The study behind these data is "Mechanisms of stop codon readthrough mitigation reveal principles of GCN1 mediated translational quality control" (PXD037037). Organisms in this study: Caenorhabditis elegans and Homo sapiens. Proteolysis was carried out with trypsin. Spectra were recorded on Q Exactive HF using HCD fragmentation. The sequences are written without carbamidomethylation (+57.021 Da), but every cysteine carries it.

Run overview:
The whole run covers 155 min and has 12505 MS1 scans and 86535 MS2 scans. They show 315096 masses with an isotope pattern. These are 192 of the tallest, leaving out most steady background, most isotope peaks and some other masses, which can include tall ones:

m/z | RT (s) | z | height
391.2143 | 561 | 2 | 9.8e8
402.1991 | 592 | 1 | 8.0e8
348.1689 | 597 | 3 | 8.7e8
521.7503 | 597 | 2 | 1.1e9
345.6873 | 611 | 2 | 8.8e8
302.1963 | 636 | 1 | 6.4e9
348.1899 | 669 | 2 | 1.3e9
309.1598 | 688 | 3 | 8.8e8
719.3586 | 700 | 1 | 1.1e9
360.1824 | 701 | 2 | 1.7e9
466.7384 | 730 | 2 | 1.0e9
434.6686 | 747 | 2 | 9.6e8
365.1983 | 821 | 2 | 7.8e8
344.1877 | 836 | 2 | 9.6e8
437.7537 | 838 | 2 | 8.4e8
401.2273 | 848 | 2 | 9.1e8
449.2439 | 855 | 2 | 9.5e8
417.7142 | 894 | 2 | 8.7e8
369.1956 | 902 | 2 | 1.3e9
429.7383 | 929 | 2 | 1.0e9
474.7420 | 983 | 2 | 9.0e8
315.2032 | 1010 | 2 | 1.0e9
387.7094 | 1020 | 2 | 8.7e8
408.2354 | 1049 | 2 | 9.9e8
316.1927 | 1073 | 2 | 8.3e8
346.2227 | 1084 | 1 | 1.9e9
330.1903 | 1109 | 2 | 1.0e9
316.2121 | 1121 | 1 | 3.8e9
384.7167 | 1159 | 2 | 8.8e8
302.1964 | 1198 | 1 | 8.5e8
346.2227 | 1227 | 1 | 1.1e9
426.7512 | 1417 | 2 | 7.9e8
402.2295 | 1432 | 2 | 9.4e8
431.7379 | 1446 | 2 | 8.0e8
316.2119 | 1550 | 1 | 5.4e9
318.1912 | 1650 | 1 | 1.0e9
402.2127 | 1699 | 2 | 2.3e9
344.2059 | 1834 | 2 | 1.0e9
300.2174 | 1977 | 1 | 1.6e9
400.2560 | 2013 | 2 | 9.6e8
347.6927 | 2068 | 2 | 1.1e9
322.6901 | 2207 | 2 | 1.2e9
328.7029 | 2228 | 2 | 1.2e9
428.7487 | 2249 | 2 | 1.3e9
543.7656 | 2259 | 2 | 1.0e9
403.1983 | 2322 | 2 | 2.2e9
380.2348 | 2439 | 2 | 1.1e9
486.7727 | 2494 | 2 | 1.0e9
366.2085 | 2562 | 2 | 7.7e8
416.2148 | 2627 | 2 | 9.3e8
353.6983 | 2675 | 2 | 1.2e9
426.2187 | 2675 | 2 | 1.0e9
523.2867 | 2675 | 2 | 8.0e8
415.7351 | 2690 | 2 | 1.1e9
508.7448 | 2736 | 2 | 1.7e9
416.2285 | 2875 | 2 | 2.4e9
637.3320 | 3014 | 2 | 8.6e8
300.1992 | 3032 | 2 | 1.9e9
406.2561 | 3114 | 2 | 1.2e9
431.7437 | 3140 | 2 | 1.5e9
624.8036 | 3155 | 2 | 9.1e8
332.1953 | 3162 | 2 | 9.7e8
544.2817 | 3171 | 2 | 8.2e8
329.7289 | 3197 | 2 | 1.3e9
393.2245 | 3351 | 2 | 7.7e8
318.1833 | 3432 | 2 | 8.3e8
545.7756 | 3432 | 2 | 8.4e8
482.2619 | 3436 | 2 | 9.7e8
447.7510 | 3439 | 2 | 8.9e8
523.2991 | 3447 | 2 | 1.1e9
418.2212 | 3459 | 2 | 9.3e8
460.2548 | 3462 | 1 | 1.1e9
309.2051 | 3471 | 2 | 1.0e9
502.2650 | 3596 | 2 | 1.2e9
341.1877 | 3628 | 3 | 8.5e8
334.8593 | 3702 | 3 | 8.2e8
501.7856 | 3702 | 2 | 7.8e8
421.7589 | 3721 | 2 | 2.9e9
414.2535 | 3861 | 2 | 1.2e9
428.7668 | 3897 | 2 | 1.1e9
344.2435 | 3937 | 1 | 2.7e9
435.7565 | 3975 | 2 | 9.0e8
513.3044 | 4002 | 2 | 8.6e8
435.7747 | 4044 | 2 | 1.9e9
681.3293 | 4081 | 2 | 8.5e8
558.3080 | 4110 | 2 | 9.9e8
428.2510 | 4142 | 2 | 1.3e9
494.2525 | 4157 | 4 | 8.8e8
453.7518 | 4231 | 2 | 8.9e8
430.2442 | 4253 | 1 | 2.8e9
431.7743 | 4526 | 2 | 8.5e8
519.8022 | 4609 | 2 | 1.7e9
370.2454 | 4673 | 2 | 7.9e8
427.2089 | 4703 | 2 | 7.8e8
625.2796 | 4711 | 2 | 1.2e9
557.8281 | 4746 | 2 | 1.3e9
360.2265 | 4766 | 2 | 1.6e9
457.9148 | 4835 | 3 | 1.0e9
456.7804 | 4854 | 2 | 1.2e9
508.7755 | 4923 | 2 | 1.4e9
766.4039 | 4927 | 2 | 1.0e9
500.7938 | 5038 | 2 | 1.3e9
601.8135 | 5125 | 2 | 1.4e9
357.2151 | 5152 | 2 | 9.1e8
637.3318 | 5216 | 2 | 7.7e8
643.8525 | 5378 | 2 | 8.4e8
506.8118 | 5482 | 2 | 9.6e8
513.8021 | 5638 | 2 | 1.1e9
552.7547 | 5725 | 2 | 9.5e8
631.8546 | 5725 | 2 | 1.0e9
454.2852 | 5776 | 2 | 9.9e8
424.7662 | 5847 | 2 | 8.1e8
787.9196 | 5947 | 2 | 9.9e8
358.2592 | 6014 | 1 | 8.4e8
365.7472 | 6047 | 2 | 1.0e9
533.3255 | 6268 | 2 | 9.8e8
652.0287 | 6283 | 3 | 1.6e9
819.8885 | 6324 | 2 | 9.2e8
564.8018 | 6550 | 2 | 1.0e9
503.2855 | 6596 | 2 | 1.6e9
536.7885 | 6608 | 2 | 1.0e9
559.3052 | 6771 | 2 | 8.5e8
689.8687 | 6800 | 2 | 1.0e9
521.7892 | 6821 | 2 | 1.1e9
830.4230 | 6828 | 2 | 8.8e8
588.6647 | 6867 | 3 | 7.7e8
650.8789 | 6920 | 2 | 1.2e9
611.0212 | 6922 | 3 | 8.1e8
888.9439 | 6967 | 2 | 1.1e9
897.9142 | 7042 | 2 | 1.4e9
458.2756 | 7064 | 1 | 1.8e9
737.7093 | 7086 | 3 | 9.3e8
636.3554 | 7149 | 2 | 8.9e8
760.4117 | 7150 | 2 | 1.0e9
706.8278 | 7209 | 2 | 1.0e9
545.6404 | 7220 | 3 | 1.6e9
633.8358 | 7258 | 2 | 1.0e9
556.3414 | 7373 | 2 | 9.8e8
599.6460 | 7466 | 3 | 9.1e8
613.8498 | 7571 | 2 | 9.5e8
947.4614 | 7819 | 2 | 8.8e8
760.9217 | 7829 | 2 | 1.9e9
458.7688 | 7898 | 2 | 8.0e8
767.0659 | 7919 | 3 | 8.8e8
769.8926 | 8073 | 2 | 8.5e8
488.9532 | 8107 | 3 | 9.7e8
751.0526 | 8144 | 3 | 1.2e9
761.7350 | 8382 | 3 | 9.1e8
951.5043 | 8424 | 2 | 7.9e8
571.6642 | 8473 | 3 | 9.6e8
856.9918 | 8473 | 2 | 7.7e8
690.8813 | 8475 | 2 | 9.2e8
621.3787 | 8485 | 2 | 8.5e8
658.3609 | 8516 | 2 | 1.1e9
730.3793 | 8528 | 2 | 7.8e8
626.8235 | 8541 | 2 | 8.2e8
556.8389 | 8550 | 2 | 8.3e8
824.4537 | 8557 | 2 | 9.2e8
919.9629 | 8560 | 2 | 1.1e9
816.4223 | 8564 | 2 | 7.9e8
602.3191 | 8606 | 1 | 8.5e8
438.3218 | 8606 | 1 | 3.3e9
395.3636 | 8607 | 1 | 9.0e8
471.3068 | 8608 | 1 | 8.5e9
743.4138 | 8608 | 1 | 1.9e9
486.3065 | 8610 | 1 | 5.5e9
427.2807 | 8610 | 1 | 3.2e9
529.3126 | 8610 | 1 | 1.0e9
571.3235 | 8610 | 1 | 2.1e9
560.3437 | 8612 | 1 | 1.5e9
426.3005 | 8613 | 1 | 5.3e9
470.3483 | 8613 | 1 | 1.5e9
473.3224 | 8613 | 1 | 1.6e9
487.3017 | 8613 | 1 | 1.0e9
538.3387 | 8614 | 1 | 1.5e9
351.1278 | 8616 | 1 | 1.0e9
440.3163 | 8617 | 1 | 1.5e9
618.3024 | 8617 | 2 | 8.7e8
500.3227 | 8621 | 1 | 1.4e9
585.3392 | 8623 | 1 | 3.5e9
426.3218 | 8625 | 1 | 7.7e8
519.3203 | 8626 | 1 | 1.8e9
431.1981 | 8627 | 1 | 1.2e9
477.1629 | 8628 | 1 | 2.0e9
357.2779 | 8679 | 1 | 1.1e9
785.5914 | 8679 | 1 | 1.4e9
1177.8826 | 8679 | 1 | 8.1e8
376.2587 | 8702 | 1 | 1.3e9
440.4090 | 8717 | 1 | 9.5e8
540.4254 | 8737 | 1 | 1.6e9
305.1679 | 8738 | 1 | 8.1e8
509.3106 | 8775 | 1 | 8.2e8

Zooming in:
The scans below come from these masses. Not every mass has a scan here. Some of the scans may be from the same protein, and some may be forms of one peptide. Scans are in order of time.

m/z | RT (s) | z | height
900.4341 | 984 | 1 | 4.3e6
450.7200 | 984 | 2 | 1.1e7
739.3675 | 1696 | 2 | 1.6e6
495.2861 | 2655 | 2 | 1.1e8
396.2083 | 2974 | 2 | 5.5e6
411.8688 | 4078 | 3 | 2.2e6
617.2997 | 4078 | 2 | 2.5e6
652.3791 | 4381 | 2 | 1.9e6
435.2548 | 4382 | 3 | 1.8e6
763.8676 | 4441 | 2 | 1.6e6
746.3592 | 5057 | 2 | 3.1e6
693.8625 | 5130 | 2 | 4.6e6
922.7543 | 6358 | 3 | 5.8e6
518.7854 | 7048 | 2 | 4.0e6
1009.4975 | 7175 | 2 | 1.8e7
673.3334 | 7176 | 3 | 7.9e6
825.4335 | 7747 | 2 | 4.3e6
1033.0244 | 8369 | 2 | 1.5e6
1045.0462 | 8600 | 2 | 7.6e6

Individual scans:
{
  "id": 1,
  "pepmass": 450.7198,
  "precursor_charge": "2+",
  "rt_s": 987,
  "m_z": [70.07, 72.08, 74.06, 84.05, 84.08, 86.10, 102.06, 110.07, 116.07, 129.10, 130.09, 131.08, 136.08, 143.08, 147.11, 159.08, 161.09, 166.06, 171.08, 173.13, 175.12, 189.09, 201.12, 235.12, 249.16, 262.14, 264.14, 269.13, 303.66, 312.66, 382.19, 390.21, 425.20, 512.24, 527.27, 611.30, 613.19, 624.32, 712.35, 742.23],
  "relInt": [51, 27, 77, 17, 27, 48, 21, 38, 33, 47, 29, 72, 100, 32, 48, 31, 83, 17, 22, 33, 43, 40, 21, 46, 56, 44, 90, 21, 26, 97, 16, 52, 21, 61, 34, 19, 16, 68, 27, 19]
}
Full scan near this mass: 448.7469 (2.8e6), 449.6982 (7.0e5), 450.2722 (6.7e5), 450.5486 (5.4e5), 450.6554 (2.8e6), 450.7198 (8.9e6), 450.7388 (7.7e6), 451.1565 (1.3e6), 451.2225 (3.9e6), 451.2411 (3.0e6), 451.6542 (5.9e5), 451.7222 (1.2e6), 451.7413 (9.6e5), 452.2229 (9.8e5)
Proposed peptides: {"TSTVSYDK": "firm, 99%"}
Fragment matches: 72.08 is immonium V, 74.06 is a1+, 84.08 is immonium K-NH3, 129.10 is y1-H2O+, 130.09 is y1-NH3+, 136.08 is immonium Y, 147.11 is y1+, 161.09 is a2+, 171.08 is b2-H2O+, 189.09 is b2+, 262.14 is y2+, 425.20 is y3+, 512.24 is y4+, 611.30 is y5+, 712.35 is y6+

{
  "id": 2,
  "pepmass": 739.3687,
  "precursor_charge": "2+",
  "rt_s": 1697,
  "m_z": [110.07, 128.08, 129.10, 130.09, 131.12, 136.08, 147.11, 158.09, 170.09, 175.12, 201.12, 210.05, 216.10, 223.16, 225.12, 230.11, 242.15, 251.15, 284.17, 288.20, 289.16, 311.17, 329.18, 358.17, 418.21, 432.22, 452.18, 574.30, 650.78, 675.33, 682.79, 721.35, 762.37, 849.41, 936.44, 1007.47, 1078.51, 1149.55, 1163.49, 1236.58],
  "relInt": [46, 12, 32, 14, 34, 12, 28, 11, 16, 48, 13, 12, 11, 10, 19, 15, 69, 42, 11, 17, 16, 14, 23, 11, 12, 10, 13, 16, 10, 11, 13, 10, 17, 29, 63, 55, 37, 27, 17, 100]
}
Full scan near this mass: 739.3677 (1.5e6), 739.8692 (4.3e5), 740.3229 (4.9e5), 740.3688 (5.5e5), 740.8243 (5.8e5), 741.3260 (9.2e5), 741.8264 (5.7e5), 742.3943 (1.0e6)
Proposed peptides: {"IQSAAASSSTGVENR": "firm, 99%"}
Fragment matches: 158.09 is y1-NH3+, 175.12 is y1+, 216.10 is QS internal, 225.12 is b2-NH3+, 230.11 is SAA internal, 242.15 is b2+, 289.16 is y2+, 311.17 is b3-H2O+, 329.18 is b3+, 358.17 is QSAA internal, 418.21 is y3+, 574.30 is y5+, 762.37 is y7+, 849.41 is y8+, 936.44 is y9+, 1007.47 is y10+, 1078.51 is y11+, 1149.55 is y12+, 1236.58 is y13+

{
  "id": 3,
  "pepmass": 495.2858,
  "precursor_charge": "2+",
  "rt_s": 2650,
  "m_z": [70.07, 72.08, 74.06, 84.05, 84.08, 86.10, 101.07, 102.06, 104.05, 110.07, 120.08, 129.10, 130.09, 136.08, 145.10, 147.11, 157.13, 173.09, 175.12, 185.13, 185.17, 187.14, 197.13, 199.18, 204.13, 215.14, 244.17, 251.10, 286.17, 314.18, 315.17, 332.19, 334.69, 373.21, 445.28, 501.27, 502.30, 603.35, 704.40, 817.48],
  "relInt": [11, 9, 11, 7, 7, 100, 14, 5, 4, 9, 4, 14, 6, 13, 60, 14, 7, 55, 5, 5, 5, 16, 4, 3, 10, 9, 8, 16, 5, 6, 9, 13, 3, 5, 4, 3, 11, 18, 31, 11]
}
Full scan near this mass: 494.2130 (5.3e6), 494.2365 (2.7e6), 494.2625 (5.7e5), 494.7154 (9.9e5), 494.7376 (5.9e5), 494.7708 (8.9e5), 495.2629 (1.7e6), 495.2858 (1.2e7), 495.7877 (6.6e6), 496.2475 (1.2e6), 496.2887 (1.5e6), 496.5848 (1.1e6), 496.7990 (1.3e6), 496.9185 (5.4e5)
Proposed peptides: {"TAITTGLQGK": "firm, 99%"}
Fragment matches: 74.06 is a1+, 84.05 is immonium Q-NH3, 84.08 is immonium K-NH3, 86.10 is immonium L/I, 101.07 is immonium Q, 129.10 is y1-H2O+, 130.09 is y1-NH3+, 145.10 is a2+, 147.11 is y1+, 157.13 is AI-CO internal, 173.09 is b2+, 185.13 is AI internal, 187.14 is IT-CO internal, 197.13 is IT-H2O internal, 204.13 is y2+, 215.14 is IT internal, 286.17 is b3+, 314.18 is y3-H2O+, 315.17 is y3-NH3+, 332.19 is y3+, 373.21 is ITTG internal, 445.28 is y4+, 502.30 is y5+, 603.35 is y6+, 704.40 is y7+, 817.48 is y8+

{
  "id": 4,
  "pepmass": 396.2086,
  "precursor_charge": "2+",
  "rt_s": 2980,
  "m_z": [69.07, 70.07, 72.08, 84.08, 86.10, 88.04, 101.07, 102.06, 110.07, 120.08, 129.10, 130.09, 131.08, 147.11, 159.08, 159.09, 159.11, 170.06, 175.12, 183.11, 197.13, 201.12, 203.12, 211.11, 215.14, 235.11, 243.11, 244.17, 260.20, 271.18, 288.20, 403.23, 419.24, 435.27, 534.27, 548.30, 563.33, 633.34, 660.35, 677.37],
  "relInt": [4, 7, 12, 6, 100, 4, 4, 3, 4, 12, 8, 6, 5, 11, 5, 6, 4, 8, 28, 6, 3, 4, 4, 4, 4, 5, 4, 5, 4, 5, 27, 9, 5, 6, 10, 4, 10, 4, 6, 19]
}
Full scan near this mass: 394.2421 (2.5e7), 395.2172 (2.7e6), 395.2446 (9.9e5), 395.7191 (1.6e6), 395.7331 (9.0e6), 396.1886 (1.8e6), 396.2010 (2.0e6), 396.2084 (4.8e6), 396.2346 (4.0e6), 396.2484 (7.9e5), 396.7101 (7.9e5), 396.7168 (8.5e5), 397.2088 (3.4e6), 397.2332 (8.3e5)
Proposed peptides: {"ASVDMLR": "firm, 98%"}
Fragment matches: 72.08 is immonium V, 86.10 is immonium L/I, 88.04 is immonium D, 131.08 is a2+, 159.08 is b2+, 175.12 is y1+, 271.18 is y2-NH3+, 288.20 is y2+, 419.24 is y3+, 534.27 is y4+, 633.34 is y5+

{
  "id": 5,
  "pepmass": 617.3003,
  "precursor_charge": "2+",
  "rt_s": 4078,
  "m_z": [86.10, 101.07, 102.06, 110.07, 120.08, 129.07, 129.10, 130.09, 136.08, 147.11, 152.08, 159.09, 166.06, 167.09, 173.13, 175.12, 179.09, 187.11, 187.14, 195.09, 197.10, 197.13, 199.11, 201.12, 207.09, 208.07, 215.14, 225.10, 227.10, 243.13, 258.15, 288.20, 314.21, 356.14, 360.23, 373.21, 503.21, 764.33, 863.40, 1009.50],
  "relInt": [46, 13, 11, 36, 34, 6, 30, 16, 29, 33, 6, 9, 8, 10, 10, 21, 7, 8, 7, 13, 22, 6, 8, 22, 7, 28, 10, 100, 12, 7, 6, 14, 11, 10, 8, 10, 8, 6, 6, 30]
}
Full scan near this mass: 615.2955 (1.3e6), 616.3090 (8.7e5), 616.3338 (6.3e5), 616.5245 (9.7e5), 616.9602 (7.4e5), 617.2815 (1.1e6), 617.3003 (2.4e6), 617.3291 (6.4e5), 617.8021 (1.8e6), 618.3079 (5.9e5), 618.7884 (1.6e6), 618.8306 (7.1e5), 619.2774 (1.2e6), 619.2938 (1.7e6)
Proposed peptides: {"SHPEEFFNVK": "good, 90%"}
Fragment matches: 102.06 is immonium E, 110.07 is immonium H, 120.08 is immonium F, 129.10 is y1-H2O+, 130.09 is y1-NH3+, 147.11 is y1+, 197.10 is a2+, 199.11 is PE-CO internal, 207.09 is b2-H2O+, 225.10 is b2+, 227.10 is PE internal, 356.14 is PEE internal, 360.23 is y3+, 503.21 is PEEF internal, 1009.50 is y8+

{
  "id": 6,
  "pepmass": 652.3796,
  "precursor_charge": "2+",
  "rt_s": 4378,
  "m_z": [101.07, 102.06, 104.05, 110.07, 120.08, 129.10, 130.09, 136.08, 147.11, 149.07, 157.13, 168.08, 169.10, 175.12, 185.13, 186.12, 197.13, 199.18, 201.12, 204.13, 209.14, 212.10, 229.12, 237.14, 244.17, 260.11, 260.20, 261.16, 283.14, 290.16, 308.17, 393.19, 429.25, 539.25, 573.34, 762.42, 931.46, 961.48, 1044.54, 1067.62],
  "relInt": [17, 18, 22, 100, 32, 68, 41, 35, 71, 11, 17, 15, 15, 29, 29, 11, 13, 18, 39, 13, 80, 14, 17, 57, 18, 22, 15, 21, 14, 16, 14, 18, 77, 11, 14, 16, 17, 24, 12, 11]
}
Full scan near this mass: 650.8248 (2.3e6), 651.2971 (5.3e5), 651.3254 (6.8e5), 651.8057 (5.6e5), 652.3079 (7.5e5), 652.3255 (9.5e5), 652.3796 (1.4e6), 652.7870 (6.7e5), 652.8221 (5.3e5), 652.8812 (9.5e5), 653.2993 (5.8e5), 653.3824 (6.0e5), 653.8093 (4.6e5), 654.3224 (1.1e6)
Proposed peptides: {"HVALLNNIPANK": "firm, 99%"}
Fragment matches: 110.07 is immonium H, 129.10 is y1-H2O+, 130.09 is y1-NH3+, 147.11 is y1+, 157.13 is AL-CO internal, 169.10 is PA internal, 185.13 is AL internal, 209.14 is a2+, 237.14 is b2+, 261.16 is y2+, 283.14 is PAN internal, 290.16 is b3-H2O+, 308.17 is b3+, 429.25 is y4+, 762.42 is b7+, 1067.62 is y10+

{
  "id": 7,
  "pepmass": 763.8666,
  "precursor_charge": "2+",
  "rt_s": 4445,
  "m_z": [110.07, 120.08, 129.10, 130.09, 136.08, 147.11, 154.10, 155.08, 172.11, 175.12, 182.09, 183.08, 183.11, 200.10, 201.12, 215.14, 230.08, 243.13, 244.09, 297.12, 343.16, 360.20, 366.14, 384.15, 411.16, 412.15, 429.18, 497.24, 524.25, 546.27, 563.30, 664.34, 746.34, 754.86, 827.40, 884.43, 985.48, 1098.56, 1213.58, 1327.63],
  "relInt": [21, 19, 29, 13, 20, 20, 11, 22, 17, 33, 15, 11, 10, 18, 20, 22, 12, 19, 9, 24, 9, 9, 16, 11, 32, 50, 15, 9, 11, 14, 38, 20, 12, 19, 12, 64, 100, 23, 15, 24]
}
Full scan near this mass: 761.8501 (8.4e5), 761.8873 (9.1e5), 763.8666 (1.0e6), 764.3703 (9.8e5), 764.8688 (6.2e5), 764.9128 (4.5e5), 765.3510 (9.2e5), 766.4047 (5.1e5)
Proposed peptides: {"QANDITGYTPYGAR": "firm, 99%"}
Fragment matches: 136.08 is immonium Y, 172.11 is a2+, 175.12 is y1+, 182.09 is b2-H2O+, 183.08 is b2-NH3+, 200.10 is b2+, 215.14 is IT internal, 230.08 is ND internal, 297.12 is b3-NH3+, 343.16 is NDI internal, 411.16 is b4-H2O+, 412.15 is b4-NH3+, 429.18 is b4+, 524.25 is b5-H2O+, 546.27 is y5-NH3+, 563.30 is y5+, 664.34 is y6+, 754.86 is parent-H2O++, 827.40 is y7+, 884.43 is y8+, 985.48 is y9+, 1098.56 is y10+, 1213.58 is y11+, 1327.63 is y12+

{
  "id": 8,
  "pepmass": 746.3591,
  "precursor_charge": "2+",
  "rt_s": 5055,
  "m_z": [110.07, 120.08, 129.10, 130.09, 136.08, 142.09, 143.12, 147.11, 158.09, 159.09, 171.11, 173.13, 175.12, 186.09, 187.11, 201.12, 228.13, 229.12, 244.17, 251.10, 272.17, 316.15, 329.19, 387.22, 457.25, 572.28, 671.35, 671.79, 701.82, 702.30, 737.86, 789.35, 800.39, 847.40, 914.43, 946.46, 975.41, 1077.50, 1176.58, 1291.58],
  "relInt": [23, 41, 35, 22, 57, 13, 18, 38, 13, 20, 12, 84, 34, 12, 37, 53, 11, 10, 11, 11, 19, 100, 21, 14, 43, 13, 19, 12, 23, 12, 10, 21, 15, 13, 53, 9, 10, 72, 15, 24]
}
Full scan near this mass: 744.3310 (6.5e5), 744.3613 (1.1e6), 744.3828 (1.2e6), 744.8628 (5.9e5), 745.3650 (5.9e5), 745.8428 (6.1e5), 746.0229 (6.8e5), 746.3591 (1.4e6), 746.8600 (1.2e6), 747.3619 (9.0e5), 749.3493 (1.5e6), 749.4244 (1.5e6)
Proposed peptides: {"SLDVYNEVDQGPR": "firm, 99%"}
Fragment matches: 136.08 is immonium Y, 158.09 is y1-NH3+, 173.13 is a2+, 175.12 is y1+, 186.09 is QG internal, 201.12 is b2+, 229.12 is LD internal, 272.17 is y2+, 316.15 is b3+, 329.19 is y3+, 457.25 is y4+, 572.28 is y5+, 671.35 is y6+, 800.39 is y7+, 914.43 is y8+, 1077.50 is y9+, 1291.58 is y11+

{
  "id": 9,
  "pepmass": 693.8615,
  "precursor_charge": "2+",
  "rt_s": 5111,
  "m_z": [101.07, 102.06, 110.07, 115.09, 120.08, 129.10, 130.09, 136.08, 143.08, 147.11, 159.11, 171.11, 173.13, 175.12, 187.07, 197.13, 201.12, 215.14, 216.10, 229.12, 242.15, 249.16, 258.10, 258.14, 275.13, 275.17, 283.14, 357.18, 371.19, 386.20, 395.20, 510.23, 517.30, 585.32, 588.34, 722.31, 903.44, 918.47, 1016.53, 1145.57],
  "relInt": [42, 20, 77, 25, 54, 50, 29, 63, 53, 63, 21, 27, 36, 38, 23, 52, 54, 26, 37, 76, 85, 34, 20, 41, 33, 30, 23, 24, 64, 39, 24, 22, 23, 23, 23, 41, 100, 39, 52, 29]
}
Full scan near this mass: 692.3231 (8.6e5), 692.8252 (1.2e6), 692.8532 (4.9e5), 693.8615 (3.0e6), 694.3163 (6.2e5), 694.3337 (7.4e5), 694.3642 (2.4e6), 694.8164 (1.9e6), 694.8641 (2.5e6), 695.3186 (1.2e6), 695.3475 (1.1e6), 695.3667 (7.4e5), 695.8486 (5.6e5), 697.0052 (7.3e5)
Proposed peptides: {"AAVEIGEEALEQK": "firm, 99%"}
Fragment matches: 101.07 is immonium Q, 102.06 is immonium E, 115.09 is a2+, 129.10 is y1-H2O+, 130.09 is y1-NH3+, 143.08 is b2+, 147.11 is y1+, 171.11 is AV internal, 187.07 is GE internal, 201.12 is VE-CO internal, 229.12 is VE internal, 242.15 is b3+, 258.14 is y2-NH3+, 275.17 is y2+, 371.19 is b4+, 386.20 is y3-H2O+, 517.30 is y4+, 588.34 is y5+, 903.44 is y8+, 1016.53 is y9+, 1145.57 is y10+

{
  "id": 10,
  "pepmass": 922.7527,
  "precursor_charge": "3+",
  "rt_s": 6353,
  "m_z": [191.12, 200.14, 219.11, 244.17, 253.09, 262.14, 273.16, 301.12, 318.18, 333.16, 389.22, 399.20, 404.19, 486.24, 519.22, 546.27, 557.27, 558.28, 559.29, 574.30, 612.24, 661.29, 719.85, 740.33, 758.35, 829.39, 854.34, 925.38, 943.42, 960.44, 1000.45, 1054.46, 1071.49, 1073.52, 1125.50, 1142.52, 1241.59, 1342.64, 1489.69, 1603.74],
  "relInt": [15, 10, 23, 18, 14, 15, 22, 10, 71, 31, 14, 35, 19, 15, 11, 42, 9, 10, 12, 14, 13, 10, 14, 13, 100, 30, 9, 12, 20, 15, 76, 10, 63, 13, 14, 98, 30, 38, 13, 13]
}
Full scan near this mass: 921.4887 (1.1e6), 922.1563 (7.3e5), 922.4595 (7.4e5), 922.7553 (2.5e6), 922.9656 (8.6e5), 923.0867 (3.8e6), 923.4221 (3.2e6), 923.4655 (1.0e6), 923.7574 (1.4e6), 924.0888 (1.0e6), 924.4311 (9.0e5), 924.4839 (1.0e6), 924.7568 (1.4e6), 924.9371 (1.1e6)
Proposed peptides: {"AVFANADGENSSNFTVAAGNAPDFHDK": "firm, 98%"}
Fragment matches: 191.12 is FA-CO internal, 219.11 is FA internal, 253.09 is HD internal, 262.14 is y2+, 301.12 is NAD internal, 318.18 is b3+, 333.16 is FAN internal, 389.22 is b4+, 399.20 is y3+, 404.19 is FANA internal, 486.24 is b5-NH3+, 546.27 is y4+, 557.27 is b6-NH3+, 574.30 is b6+, 612.24 is PDFHD internal, 661.29 is y5+, 740.33 is y6-H2O+, 758.35 is y6+, 829.39 is y7+, 943.42 is y8+, 1000.45 is y9+, 1054.46 is y10-NH3+, 1071.49 is y10+, 1125.50 is y11-NH3+, 1142.52 is y11+, 1241.59 is y12+, 1342.64 is y13+, 1489.69 is y14+, 1603.74 is y15+

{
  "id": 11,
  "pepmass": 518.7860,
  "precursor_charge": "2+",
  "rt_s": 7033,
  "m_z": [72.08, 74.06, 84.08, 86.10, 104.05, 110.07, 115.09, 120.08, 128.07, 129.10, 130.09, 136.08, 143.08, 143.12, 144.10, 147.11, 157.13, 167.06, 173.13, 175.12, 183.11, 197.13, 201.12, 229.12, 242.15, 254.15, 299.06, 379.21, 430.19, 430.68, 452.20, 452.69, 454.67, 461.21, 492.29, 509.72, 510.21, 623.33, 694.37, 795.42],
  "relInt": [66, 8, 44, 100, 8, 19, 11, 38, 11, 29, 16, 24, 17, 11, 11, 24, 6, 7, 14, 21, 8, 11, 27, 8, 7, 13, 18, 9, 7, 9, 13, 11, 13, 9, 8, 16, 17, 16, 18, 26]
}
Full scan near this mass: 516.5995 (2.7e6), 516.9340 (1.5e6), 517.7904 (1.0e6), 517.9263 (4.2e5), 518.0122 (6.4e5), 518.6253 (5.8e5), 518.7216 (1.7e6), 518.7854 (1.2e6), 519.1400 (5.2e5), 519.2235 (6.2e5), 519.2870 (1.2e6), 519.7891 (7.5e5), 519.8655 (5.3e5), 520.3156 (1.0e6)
Proposed peptides: {"AAVTAMLFGR": "firm, 99%"}
Fragment matches: 72.08 is immonium V, 74.06 is immonium T, 86.10 is immonium L/I, 104.05 is immonium M, 115.09 is a2+, 120.08 is immonium F, 143.08 is b2+, 173.13 is VT-CO internal, 175.12 is y1+, 183.11 is VT-H2O internal, 201.12 is VT internal, 242.15 is b3+, 379.21 is y3+, 492.29 is y4+, 623.33 is y5+, 694.37 is y6+, 795.42 is y7+

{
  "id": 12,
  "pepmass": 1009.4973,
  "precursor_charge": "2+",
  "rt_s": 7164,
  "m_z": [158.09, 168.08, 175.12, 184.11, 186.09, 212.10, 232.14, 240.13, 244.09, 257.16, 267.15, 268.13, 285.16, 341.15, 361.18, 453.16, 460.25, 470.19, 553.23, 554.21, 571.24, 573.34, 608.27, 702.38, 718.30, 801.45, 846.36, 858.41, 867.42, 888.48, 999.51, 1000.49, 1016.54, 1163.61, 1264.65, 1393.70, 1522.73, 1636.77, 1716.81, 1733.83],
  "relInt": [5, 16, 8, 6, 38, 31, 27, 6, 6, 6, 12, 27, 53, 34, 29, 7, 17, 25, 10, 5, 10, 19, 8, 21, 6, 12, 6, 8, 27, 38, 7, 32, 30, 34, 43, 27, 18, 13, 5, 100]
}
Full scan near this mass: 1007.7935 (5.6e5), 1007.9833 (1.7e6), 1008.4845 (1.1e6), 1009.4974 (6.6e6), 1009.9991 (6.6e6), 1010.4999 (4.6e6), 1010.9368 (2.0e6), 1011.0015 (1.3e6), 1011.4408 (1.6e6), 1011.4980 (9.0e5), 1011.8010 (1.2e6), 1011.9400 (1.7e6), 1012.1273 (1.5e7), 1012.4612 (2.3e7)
Proposed peptides: {"QGVPNEETFQSVELVEGR": "firm, 99%"}
Fragment matches: 158.09 is a2+, 168.08 is b2-H2O+, 175.12 is y1+, 184.11 is PN-CO internal, 186.09 is b2+, 212.10 is PN internal, 232.14 is y2+, 244.09 is NE internal, 257.16 is a3+, 267.15 is b3-H2O+, 268.13 is b3-NH3+, 285.16 is b3+, 341.15 is PNE internal, 361.18 is y3+, 460.25 is y4+, 470.19 is PNEE internal, 571.24 is PNEET internal, 573.34 is y5+, 608.27 is b6-NH3+, 702.38 is y6+, 718.30 is PNEETF internal, 801.45 is y7+, 858.41 is y15-H2O++, 867.42 is y15++, 888.48 is y8+, 999.51 is y9-NH3+, 1000.49 is parent-H2O++, 1016.54 is y9+, 1163.61 is y10+, 1264.65 is y11+, 1393.70 is y12+, 1522.73 is y13+, 1636.77 is y14+, 1716.81 is y15-NH3+, 1733.83 is y15+

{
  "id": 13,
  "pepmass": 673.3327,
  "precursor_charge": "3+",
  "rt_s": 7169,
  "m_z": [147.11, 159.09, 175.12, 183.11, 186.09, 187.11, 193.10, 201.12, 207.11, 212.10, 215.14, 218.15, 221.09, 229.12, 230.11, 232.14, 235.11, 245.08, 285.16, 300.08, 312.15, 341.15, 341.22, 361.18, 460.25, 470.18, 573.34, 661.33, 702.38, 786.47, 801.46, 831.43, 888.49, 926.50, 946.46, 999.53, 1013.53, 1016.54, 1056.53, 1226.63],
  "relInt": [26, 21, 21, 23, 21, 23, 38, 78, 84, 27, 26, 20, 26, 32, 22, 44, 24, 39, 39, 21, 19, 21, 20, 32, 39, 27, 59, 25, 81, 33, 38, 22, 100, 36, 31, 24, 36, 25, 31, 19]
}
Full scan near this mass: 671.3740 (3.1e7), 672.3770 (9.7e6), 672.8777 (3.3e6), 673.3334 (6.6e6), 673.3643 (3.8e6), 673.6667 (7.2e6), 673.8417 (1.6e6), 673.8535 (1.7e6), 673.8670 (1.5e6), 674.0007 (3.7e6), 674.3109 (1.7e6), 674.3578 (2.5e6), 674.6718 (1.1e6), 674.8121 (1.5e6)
The same neutral mass as scan 12, at another charge and at about the same time. Recurring here: scan 12's y2+, y3+, y4+, y5+, y6+, y7+, y8+ and y9+.
Proposed peptides: {"QGVPNEETFQSVELVEGR": "firm, 99%"}
Fragment matches: 175.12 is y1+, 186.09 is b2+, 232.14 is y2+, 285.16 is b3+, 341.15 is PNE internal, 361.18 is y3+, 460.25 is y4+, 573.34 is y5+, 702.38 is y6+, 801.46 is y7+, 888.49 is y8+, 999.53 is y9-NH3+, 1016.54 is y9+

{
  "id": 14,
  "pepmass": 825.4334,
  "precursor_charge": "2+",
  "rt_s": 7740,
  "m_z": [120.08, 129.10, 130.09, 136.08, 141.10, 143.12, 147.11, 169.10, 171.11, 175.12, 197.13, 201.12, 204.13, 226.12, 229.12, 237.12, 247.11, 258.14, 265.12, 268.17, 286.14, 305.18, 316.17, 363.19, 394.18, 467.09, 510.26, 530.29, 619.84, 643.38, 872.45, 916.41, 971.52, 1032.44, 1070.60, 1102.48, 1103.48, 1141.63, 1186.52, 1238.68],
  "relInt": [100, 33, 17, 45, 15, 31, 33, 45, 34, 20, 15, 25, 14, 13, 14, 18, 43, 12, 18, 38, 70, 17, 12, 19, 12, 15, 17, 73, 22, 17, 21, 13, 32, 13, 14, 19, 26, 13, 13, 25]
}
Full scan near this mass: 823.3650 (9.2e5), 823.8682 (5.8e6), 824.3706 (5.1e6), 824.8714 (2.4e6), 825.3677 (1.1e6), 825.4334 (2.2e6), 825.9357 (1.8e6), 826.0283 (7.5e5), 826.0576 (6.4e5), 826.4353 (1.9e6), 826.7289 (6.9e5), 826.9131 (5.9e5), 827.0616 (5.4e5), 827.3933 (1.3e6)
Proposed peptides: {"YTFPAVVNDLPQTGK": "firm, 99%"}
Fragment matches: 120.08 is immonium F, 129.10 is y1-H2O+, 130.09 is y1-NH3+, 136.08 is immonium Y, 141.10 is PA-CO internal, 143.12 is AV-CO internal, 147.11 is y1+, 169.10 is PA internal, 171.11 is AV internal, 201.12 is DL-CO internal, 204.13 is y2+, 226.12 is PQ internal, 229.12 is DL internal, 237.12 is a2+, 247.11 is b2-H2O+, 265.12 is b2+, 268.17 is PAV internal, 305.18 is y3+, 316.17 is FPA internal, 394.18 is b3-H2O+, 530.29 is y5+, 619.84 is y12++, 643.38 is y6+, 872.45 is y8+, 971.52 is y9+, 1141.63 is y11+, 1238.68 is y12+

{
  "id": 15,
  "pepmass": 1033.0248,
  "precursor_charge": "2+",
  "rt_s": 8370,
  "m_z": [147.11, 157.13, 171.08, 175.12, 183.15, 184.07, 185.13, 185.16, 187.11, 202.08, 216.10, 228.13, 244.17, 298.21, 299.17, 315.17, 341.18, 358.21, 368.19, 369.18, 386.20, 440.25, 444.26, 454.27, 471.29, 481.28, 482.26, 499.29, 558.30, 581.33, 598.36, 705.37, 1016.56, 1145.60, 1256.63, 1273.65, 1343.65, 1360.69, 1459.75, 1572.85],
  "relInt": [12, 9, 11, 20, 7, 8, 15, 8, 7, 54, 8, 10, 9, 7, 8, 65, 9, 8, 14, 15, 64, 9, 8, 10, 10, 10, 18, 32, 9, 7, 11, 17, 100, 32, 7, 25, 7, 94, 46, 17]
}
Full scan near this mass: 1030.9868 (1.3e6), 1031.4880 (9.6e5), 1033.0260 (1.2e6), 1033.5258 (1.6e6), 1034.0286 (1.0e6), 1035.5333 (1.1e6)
Proposed peptides: no reliable match

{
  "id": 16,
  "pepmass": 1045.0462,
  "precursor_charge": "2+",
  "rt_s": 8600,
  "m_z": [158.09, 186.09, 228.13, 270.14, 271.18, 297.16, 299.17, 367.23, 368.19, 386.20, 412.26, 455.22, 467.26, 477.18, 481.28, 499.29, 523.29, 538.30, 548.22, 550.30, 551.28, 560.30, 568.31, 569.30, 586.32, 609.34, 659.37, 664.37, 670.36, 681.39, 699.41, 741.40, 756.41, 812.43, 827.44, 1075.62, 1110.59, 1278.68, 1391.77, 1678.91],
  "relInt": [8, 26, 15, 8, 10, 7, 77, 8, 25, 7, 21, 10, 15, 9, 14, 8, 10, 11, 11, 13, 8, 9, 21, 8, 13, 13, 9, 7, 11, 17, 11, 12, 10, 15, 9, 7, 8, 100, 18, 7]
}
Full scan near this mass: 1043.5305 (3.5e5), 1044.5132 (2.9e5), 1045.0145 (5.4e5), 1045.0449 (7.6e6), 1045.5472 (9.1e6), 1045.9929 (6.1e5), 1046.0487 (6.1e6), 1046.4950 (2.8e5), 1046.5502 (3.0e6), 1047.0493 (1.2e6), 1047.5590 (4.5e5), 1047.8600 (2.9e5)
Proposed peptides: {"INAEGSVDDIFAVVVANLDK": "good, 90%"}
Fragment matches: 228.13 is b2+, 271.18 is a3+, 299.17 is b3+, 560.30 is y5+, 659.37 is y6+, 1075.62 is y10+

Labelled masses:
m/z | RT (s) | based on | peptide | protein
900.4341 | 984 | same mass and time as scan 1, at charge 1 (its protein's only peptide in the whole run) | TSTVSYDK | Translocon-associated protein subunit beta (Q21352) (rests on one peptide)
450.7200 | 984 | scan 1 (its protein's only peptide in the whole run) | TSTVSYDK | Translocon-associated protein subunit beta (Q21352) (rests on one peptide)
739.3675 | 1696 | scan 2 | IQSAAASSSTGVENR | ccct-1
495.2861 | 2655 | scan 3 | TAITTGLQGK | cey-2
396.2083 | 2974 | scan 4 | ASVDMLR | idhg-2
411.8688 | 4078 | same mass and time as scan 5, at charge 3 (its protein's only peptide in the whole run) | SHPEEFFNVK | C18A11.1 (rests on one peptide)
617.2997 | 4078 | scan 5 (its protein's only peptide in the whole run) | SHPEEFFNVK | C18A11.1 (rests on one peptide)
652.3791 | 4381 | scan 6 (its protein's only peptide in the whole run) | HVALLNNIPANK | ttyh-1 (rests on one peptide)
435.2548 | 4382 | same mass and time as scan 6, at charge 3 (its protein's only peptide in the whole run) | HVALLNNIPANK | ttyh-1 (rests on one peptide)
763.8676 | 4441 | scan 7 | QANDITGYTPYGAR | ptr-23
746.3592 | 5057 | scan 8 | SLDVYNEVDQGPR | ptr-23
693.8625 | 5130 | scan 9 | AAVEIGEEALEQK | cey-2
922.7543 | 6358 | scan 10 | AVFANADGENSSNFTVAAGNAPDFHDK | zig-12
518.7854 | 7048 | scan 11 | AAVTAMLFGR | col-106
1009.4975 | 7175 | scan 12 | QGVPNEETFQSVELVEGR | cpn-3
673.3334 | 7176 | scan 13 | QGVPNEETFQSVELVEGR | cpn-3
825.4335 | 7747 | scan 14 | YTFPAVVNDLPQTGK | ccct-1
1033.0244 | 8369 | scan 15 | unknown | -
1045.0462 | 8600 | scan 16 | INAEGSVDDIFAVVVANLDK | F38B2.4

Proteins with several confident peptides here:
- Scans 2 and 14: 2 peptides of Coiled-coil and C2 domain-containing protein 1-like (ccct-1, Q9U2M8). These scans cover residues 525-539 and 651-665 of its 781 residues.
- Scans 3 and 9: 2 peptides of CSD domain-containing protein (cey-2, P91306). These scans cover residues 7-19 and 60-69 of its 267 residues.
- Scans 7 and 8: 2 peptides of SSD domain-containing protein (ptr-23, G5EE13). These scans cover residues 19-31 and 74-87 of its 983 residues.